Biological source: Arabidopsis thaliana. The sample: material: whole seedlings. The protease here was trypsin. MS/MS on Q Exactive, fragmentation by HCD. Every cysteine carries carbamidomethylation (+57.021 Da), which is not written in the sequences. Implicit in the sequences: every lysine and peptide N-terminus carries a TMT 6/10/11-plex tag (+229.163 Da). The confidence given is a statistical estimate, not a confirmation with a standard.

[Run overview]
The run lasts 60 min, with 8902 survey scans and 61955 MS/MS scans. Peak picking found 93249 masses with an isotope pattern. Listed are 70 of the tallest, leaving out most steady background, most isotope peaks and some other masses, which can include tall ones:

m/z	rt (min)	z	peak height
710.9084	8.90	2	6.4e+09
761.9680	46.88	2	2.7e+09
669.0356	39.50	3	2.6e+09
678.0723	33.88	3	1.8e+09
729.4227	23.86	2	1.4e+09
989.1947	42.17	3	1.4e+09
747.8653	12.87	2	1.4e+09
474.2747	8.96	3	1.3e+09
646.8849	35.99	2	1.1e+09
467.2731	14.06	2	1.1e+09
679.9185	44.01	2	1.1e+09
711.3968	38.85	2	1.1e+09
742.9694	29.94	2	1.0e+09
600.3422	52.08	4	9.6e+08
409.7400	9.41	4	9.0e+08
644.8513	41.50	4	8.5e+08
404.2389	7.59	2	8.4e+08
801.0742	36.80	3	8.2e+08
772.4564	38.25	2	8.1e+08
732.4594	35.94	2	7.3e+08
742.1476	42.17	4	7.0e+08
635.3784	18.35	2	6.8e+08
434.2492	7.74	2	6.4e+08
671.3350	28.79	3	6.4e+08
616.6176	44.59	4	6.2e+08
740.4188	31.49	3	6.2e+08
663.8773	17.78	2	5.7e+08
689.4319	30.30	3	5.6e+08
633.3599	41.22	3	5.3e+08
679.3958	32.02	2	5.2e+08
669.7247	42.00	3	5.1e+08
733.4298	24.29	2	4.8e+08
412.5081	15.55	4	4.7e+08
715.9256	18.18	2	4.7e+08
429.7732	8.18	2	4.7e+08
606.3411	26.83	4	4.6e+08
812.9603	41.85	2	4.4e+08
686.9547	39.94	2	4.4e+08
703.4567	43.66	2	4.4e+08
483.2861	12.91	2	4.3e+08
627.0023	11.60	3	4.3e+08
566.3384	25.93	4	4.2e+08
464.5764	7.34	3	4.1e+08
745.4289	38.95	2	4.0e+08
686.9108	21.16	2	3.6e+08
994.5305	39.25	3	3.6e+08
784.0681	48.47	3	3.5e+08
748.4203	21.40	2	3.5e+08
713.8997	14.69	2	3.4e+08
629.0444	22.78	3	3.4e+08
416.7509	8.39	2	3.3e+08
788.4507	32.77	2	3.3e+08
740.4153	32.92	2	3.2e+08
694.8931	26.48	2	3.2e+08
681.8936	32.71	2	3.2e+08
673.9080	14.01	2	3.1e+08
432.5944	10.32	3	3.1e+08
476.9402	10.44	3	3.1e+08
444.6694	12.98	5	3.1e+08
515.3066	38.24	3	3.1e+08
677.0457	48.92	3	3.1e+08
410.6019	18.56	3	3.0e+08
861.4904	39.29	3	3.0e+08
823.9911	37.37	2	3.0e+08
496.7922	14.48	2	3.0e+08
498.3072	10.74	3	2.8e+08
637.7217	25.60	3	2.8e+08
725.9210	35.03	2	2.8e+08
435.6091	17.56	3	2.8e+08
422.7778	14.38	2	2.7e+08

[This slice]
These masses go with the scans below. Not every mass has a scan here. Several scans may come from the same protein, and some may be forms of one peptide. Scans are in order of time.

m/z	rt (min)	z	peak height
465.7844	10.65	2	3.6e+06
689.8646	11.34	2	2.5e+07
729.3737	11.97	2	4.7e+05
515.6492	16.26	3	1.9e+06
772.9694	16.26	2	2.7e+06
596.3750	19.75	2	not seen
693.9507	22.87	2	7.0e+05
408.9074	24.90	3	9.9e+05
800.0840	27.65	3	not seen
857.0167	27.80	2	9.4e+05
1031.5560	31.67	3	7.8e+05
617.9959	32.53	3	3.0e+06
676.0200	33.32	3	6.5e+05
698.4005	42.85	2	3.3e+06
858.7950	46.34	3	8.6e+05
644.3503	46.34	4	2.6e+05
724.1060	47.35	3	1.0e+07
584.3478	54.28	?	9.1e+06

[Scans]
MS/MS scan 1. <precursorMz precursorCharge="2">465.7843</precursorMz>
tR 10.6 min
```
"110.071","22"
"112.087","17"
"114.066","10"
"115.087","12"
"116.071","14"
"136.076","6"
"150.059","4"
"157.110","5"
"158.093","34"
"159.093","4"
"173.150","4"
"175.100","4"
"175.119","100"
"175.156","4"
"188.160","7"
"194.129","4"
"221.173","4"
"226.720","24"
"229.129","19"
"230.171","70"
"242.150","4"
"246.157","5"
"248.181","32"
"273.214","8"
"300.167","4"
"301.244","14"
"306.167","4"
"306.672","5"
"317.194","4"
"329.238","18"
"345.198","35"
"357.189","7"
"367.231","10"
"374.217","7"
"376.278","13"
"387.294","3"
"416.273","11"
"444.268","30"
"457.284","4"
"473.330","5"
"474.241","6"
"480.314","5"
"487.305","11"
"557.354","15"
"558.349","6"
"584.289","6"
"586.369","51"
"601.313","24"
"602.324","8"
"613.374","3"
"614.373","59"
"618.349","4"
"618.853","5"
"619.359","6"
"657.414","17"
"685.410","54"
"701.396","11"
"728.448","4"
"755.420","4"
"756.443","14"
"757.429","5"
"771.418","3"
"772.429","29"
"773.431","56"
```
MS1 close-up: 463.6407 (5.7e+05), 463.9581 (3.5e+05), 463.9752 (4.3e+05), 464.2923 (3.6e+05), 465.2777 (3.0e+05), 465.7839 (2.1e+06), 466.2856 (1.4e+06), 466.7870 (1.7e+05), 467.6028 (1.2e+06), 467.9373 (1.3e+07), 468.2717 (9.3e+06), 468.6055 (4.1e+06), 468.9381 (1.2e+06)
First choice: DVLGAAR, 95%
Source protein: DEAD-box ATP-dependent RNA helicase 51 (RH51, Q9LIH9) (or a close relative)
Assigned peaks: y1 175.119 | y2 246.157 | y3 317.194 | y4 374.217 | y5 487.305 | y6 586.369 | b1 345.198 | b2 444.268 | b3 557.354 | b4 614.373 | b5 685.410 | b6 756.443 | y1-H2O 157.110 | y1-NH3 158.093 | y2-NH3 229.129 | y3-NH3 300.167 | y4-NH3 357.189 | a2 416.273 | a5 657.414 | a6 728.448 | internal LGA 242.150 | imm R-NH3 112.087 | tag ion 230.171 | y1-NH3 iso1 159.093 | b3 iso1 558.349

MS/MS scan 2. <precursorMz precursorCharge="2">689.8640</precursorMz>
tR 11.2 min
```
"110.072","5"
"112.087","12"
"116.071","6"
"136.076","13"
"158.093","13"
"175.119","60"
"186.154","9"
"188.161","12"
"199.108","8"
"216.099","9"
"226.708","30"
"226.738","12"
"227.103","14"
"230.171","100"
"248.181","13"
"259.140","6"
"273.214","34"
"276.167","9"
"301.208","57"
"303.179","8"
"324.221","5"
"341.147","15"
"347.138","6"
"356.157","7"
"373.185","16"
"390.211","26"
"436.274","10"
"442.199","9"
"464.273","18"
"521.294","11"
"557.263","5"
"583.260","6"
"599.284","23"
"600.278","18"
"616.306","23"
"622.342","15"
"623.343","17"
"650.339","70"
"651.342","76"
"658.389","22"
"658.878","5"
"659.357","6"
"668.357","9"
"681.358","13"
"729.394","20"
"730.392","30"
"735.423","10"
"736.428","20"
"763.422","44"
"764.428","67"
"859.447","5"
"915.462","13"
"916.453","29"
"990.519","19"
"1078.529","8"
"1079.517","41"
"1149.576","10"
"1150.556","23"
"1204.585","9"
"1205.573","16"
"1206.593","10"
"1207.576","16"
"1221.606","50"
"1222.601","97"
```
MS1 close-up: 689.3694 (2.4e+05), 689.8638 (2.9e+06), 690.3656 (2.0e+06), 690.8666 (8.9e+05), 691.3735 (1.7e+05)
First choice: AYGELPENTR, 90%
Source protein: Eukaryotic translation initiation factor 4C (At2g04520, A0A178VW73)
Assigned peaks: y1 175.119 | y2 276.167 | y3 390.211 | y5 616.306 | y6 729.394 | y8 915.462 | y9 1078.529 | b1 301.208 | b2 464.273 | b3 521.294 | b4 650.339 | b5 763.422 | y1-NH3 158.093 | y2-NH3 259.140 | y3-NH3 373.185 | y5-NH3 599.284 | a1 273.214 | a2 436.274 | a4 622.342 | a5 735.423 | parent-NH3 2+ 681.358 | internal PEN 341.147 | internal PENT 442.199 | imm R-NH3 112.087 | imm Y 136.076 | tag ion 230.171 | y5-NH3 iso1 600.278

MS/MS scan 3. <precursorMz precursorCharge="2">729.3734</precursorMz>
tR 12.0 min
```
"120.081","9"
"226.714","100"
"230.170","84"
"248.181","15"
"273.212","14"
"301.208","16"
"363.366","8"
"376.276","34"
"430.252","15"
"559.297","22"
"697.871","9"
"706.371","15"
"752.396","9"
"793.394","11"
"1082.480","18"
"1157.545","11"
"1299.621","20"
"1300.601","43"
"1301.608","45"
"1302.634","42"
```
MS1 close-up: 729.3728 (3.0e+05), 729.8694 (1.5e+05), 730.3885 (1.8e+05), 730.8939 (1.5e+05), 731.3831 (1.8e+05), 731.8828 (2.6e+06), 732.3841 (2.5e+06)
First choice: AEEFSCEK, 90%
Source protein: Acid beta-fructofuranosidase 4, vacuolar (BFRUCT4, Q39041)
Assigned peaks: y1 376.276 | y4 752.396 | y7 1157.545 | b1 301.208 | b2 430.252 | b3 559.297 | b4 706.371 | b5 793.394 | b7 1082.480 | a1 273.212 | imm F 120.081 | tag ion 230.170

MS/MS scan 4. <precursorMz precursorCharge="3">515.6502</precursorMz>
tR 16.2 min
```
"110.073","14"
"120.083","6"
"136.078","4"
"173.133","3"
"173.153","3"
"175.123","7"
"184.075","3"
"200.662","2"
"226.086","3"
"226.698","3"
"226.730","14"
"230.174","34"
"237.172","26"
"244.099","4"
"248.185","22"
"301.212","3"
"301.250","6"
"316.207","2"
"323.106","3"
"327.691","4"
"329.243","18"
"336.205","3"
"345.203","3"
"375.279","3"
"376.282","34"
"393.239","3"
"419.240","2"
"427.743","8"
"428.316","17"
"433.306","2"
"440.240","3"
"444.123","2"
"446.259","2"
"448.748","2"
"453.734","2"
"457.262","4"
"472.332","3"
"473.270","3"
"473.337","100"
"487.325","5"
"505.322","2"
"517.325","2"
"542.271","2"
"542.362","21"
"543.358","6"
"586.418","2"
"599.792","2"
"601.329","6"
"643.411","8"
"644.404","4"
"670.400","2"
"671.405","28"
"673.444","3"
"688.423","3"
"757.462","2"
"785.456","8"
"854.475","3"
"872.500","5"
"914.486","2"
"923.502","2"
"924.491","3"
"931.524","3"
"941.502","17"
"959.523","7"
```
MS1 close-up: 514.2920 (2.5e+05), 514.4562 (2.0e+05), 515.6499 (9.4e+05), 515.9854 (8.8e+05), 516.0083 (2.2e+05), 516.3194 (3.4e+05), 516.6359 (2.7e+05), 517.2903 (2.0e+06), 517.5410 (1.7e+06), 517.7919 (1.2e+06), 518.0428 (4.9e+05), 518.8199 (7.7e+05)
First choice: VVNENSSLPK, 99%
Source protein: Nuclear transport factor 2 (NTF2) family protein with RNA binding (RRM-RBD-RNP motifs) domain-containing protein (At2g03640, F4IT98)
Assigned peaks: y1 376.282 | y2 473.337 | y2 2+ 237.172 | y3 586.418 | y4 673.444 | b1 329.243 | b2 428.316 | b3 542.362 | b4 671.405 | b5 785.456 | b6 872.500 | b7 959.523 | b6-H2O 854.475 | b7-H2O 941.502 | a1 301.250 | a4 643.411 | a5 757.462 | a7 931.524 | internal NE-H2O 226.086 | internal NE 244.099 | tag ion 230.174 | b3 iso1 543.358 | a4 iso1 644.404

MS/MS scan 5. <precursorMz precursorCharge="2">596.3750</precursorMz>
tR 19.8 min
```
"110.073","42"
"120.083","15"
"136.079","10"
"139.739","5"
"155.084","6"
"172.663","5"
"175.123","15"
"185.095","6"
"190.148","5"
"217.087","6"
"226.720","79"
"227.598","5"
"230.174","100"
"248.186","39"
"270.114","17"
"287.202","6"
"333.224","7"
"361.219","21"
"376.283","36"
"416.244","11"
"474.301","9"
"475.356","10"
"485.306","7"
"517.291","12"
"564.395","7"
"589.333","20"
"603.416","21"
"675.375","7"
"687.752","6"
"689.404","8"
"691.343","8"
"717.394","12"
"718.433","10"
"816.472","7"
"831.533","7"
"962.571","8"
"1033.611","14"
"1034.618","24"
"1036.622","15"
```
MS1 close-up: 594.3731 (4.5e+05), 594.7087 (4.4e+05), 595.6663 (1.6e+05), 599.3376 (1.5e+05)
First choice: MLDGAVK, 99%
Source protein: Sorting nexin 2A (SNX2A, Q8L5Z7) (or a close relative)
Assigned peaks: y1 376.283 | y2 475.356 | y4 603.416 | y5 718.433 | y6 831.533 | b1 361.219 | b2 474.301 | b3 589.333 | b5 717.394 | b6 816.472 | a1 333.224 | a5 689.404 | tag ion 230.174

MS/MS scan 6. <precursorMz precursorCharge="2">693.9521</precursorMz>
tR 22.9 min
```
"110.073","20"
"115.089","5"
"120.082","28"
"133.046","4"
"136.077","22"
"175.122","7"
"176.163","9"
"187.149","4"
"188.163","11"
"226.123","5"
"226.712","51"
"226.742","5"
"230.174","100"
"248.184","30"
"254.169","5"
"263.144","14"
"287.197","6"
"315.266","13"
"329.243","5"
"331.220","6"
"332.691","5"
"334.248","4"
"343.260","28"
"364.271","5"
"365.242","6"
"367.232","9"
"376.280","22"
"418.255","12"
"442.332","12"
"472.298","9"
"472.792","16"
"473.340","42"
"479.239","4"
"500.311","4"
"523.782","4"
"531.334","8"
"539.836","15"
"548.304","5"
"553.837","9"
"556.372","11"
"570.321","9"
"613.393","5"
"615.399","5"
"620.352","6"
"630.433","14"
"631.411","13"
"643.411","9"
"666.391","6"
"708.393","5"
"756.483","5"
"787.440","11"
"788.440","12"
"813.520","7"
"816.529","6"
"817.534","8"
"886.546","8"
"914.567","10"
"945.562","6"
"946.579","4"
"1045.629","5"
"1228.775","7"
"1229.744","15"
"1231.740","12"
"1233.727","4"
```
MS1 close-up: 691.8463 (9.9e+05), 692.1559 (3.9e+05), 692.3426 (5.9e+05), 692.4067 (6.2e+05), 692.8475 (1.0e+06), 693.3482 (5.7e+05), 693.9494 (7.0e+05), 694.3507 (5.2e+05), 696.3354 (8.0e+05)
First choice: LVNSIGTPK, 99%
Source protein: Syntaxin-21 (SYP21, Q39233)
Assigned peaks: y1 376.280 | y2 473.340 | y4 631.411 | y7 945.562 | b1 343.260 | b2 442.332 | b3 556.372 | b4 643.411 | b5 756.483 | b6 813.520 | b7 914.567 | y4-H2O 613.393 | a1 315.266 | tag ion 230.174 | y7 iso1 946.579

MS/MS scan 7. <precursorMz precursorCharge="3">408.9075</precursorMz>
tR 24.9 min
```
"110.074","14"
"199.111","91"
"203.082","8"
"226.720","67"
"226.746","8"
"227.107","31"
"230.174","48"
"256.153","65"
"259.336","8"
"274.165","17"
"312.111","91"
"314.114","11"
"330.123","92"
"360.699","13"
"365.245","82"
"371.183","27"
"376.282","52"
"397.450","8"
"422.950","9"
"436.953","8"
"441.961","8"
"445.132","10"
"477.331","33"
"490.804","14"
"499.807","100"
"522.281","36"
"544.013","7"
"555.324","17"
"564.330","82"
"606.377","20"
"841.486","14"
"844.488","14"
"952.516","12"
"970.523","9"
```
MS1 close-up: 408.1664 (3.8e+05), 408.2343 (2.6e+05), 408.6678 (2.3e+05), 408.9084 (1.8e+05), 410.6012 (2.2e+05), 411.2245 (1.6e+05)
First choice: unassigned

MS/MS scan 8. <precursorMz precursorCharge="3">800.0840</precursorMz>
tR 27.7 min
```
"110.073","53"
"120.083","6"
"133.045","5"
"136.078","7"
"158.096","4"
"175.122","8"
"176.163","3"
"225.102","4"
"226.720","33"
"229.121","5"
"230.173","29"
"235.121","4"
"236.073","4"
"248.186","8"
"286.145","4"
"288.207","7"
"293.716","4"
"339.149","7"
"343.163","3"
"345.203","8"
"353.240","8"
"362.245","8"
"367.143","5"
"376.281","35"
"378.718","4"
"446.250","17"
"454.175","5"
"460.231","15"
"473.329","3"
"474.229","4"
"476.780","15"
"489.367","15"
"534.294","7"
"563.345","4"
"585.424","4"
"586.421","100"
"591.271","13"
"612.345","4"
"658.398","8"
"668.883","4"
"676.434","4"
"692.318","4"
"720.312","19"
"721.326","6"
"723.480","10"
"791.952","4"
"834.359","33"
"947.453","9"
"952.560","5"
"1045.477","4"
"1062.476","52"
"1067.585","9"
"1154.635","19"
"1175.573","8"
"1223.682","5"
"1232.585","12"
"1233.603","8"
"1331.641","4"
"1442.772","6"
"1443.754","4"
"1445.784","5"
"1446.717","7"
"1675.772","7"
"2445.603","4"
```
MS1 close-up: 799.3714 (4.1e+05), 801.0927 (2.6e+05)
First choice: DDMENLDLGVDGGDHPLK, 99%
Source protein: Sorting nexin 2A (SNX2A, Q8L5Z7)
Assigned peaks: y1 376.281 | y2 489.367 | y3 586.421 | y3 2+ 293.716 | y4 723.480 | y4 2+ 362.245 | y7 952.560 | y7 2+ 476.780 | y8 1067.585 | y8 2+ 534.294 | y10 1223.682 | y10 2+ 612.345 | y11 2+ 668.883 | b1 345.203 | b2 460.231 | b3 591.271 | b4 720.312 | b5 834.359 | b6 947.453 | b7 1062.476 | b8 1175.573 | b9 1232.585 | b10 1331.641 | b11 1446.717 | b14 1675.772 | a4 692.318 | internal LD 229.121 | internal HP 235.121 | internal DLG 286.145 | internal NLD 343.163 | internal GGDH 367.143 | imm H 110.073 | tag ion 230.173 | b4 iso1 721.326 | b9 iso1 1233.603

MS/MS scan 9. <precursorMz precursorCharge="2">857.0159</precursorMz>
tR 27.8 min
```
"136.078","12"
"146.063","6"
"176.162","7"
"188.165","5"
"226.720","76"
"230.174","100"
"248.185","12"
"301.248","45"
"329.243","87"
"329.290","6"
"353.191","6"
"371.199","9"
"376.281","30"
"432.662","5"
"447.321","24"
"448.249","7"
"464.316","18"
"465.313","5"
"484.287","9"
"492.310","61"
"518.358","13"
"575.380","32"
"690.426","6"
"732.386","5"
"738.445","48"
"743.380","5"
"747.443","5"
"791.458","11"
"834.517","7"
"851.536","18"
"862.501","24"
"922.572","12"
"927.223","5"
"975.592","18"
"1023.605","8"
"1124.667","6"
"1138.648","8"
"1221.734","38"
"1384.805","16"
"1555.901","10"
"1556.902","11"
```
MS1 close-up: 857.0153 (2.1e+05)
First choice: VYPTTAIYGAAK, 99%
Source protein: Acid beta-fructofuranosidase 4, vacuolar (BFRUCT4, Q39041)
Assigned peaks: y1 376.281 | y2 447.321 | y3 518.358 | y4 575.380 | y5 738.445 | y6 851.536 | y7 922.572 | y8 1023.605 | y9 1124.667 | y10 1221.734 | y11 1384.805 | b1 329.243 | b2 492.310 | b5 791.458 | b6 862.501 | b7 975.592 | b8 1138.648 | y6-NH3 834.517 | a1 301.248 | a2 464.316 | internal PTTA 371.199 | internal PTTAI 484.287 | imm Y 136.078 | tag ion 230.174 | a2 iso1 465.313

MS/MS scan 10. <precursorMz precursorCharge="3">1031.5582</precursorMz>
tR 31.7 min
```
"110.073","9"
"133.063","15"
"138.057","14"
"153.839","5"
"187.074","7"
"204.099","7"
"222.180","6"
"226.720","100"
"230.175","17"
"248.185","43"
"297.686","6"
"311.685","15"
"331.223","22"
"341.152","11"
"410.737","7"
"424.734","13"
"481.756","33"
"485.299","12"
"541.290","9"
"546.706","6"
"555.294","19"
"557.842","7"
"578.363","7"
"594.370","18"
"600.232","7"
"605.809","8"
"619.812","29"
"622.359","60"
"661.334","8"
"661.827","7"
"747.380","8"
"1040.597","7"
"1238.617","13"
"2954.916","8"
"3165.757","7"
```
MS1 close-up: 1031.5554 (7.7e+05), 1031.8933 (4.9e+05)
First choice: no confident match

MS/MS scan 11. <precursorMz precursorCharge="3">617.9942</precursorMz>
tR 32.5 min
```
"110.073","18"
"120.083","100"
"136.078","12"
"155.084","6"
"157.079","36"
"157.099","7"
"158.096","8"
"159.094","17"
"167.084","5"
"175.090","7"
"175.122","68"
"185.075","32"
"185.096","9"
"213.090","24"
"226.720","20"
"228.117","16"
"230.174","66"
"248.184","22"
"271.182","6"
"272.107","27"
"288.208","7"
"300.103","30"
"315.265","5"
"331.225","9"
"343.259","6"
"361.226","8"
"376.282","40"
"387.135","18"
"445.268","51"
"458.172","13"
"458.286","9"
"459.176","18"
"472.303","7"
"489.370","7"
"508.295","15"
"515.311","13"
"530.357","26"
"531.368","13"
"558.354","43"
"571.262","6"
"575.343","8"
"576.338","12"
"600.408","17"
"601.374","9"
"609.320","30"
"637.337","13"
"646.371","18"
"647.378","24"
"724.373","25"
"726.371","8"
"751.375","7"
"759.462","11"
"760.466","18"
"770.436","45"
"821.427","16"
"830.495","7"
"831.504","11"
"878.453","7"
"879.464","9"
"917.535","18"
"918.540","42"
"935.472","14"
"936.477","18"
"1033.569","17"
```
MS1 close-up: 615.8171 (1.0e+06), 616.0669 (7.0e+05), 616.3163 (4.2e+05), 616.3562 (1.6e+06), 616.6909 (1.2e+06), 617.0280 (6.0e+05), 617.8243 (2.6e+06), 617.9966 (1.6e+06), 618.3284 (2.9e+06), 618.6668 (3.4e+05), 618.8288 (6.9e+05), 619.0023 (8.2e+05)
First choice: TNLPDFGGPSEFSVR, 99%
Source protein: Sorting nexin 2A (SNX2A, Q8L5Z7)
Assigned peaks: y1 175.122 | y3 361.226 | y4 508.295 | y5 637.337 | y6 724.373 | y7 821.427 | y8 878.453 | y9 935.472 | b1 331.225 | b2 445.268 | b3 558.354 | b5 770.436 | y1-NH3 158.096 | a3 530.357 | internal PDFGGP 571.262 | imm F 120.083 | tag ion 230.174 | a3 iso1 531.368

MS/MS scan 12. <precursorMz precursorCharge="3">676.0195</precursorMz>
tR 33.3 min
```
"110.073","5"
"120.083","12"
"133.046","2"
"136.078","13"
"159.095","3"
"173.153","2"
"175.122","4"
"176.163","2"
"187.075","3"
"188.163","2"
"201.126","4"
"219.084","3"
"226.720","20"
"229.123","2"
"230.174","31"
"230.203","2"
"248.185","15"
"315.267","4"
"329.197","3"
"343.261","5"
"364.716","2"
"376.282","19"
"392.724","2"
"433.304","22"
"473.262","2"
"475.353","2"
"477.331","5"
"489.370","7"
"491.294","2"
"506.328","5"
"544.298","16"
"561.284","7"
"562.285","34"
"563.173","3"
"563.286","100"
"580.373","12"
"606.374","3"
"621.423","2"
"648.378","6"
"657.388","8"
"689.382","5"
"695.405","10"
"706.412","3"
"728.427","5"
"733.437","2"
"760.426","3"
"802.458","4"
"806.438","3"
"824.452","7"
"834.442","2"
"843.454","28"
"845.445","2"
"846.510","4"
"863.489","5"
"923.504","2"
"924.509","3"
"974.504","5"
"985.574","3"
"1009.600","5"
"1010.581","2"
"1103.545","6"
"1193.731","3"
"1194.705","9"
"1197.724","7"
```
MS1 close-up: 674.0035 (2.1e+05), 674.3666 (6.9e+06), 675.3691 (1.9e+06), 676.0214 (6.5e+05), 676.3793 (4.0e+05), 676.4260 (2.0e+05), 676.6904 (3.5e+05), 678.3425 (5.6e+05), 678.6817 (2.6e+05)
First choice: ENAIADMEVEDFGK, 99%
Source protein: Protein CDC73 homolog (CDC73, Q9LJ87)
Assigned peaks: y1 376.282 | y2 433.304 | y3 580.373 | y4 695.405 | y5 824.452 | y6 923.504 | b2 473.262 | b3 544.298 | b4 657.388 | b5 728.427 | b6 843.454 | b7 974.504 | b8 1103.545 | y5-H2O 806.438 | imm F 120.083 | tag ion 230.174 | y6 iso1 924.509

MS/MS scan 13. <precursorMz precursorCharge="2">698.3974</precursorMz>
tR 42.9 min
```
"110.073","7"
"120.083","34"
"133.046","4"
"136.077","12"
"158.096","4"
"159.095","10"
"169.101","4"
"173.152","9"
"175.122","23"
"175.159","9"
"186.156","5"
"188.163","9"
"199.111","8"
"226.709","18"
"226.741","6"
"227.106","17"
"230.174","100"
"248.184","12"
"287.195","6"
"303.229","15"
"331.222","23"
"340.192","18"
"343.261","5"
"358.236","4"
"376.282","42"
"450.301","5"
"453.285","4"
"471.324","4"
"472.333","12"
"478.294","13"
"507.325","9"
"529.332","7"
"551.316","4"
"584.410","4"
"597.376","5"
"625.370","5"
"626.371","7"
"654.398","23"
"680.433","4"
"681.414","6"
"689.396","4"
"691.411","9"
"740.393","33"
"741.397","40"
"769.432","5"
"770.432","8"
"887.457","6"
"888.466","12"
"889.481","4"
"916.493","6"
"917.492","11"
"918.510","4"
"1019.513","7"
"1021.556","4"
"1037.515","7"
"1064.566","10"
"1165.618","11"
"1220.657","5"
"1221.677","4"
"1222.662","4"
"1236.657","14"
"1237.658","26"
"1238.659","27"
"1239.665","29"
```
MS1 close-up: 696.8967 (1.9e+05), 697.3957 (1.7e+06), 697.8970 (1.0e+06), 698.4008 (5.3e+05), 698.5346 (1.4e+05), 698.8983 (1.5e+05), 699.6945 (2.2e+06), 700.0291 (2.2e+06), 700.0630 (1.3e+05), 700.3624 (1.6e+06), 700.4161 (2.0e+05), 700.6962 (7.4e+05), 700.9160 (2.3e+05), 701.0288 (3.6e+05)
First choice: TFFDFMK via the M+2 peak, 99%
Source protein: DEAD-box ATP-dependent RNA helicase 51 (RH51, Q9LIH9)
Assigned peaks: y1 376.282 | y2 507.325 | y3 654.398 | y4 769.432 | y5 916.493 | b1 331.222 | b2 478.294 | b3 625.370 | b4 740.393 | b5 887.457 | a1 303.229 | a2 450.301 | a3 597.376 | imm F 120.083 | tag ion 230.174 | b3 iso1 626.371 | b4 iso1 741.397 | y4 iso1 770.432 | b5 iso1 888.466 | b5 iso2 889.481 | y5 iso1 917.492 | y5 iso2 918.510

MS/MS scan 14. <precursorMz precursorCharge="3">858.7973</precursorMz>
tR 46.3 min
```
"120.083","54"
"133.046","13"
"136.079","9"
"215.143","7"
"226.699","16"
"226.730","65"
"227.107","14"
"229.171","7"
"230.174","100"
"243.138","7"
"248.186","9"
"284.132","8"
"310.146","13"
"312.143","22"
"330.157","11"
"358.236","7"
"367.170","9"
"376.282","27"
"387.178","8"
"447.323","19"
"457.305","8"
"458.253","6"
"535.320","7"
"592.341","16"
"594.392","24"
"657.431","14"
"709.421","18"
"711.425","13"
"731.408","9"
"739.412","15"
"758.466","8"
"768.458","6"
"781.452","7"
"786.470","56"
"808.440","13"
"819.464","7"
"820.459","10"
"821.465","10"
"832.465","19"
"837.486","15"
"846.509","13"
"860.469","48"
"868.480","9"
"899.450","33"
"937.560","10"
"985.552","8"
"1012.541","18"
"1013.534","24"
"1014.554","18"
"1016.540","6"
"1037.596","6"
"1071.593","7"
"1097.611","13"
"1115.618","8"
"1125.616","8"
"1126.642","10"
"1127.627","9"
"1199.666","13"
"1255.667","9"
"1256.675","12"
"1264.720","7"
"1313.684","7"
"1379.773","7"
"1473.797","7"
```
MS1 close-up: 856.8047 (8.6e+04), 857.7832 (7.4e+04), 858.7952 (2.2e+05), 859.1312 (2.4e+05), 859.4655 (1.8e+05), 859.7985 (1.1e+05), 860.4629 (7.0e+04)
First choice: FASGFCIIEGPETVQDFAK, 99%
Source protein: Protein ORANGE, chloroplastic (OR, Q9FKF4)
Assigned peaks: y1 376.282 | y2 447.323 | y3 594.392 | y4 709.421 | y5 837.486 | y7 1037.596 | b3 535.320 | b4 592.341 | b5 739.412 | b6 899.450 | b7 1012.541 | b8 1125.616 | y5-H2O 819.464 | y5-NH3 820.459 | a5 711.425 | a8 1097.611 | internal EGP 284.132 | imm F 120.083 | imm C(cam) 133.046 | tag ion 230.174 | y5-NH3 iso1 821.465

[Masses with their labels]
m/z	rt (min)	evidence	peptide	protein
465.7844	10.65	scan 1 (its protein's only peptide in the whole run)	DVLGAAR	RH51 (or a close relative) (rests on one peptide)
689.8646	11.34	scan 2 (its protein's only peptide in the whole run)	AYGELPENTR	Eukaryotic translation initiation factor 4C (A0A178VW73) (rests on one peptide)
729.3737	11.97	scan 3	AEEFSCEK	BFRUCT4
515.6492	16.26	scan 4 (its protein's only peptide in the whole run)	VVNENSSLPK	Nuclear transport factor 2 (NTF2) family protein with RNA binding (RRM-RBD-RNP motifs) domain-containing protein (F4IT98) (rests on one peptide)
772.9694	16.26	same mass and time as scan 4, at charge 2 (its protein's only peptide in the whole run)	VVNENSSLPK	Nuclear transport factor 2 (NTF2) family protein with RNA binding (RRM-RBD-RNP motifs) domain-containing protein (F4IT98) (rests on one peptide)
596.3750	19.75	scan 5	MLDGAVK	SNX2A (or a close relative)
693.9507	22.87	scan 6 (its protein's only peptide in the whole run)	LVNSIGTPK	SYP21 (rests on one peptide)
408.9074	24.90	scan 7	not assigned	-
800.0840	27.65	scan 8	DDMENLDLGVDGGDHPLK	SNX2A
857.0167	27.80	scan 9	VYPTTAIYGAAK	BFRUCT4
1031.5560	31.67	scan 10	not assigned	-
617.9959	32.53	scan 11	TNLPDFGGPSEFSVR	SNX2A
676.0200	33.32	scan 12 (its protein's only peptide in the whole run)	ENAIADMEVEDFGK	CDC73 (rests on one peptide)
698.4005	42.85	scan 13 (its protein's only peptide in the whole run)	TFFDFMK via the M+2 peak	RH51 (rests on one peptide)
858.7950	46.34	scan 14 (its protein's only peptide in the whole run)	FASGFCIIEGPETVQDFAK	OR (rests on one peptide)
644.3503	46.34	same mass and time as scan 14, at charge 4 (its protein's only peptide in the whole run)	FASGFCIIEGPETVQDFAK	OR (rests on one peptide)
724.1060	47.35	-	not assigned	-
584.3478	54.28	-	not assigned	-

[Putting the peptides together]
- Scans 1 and 13: 2 peptides of DEAD-box ATP-dependent RNA helicase 51 (RH51, Q9LIH9). These scans cover residues 128-134 and 376-382 of its 568 residues. 1 of the peptides could also come from a close relative.
- Scans 3 and 9: 2 peptides of Acid beta-fructofuranosidase 4, vacuolar (BFRUCT4, Q39041). These scans cover residues 505-512 and 613-624 of its 664 residues.
- Scans 5, 8 and 11: 3 peptides of Sorting nexin 2A (SNX2A, Q8L5Z7). These scans cover residues 20-37, 185-199 and 289-295 of its 587 residues. 1 of the peptides could also come from a close relative.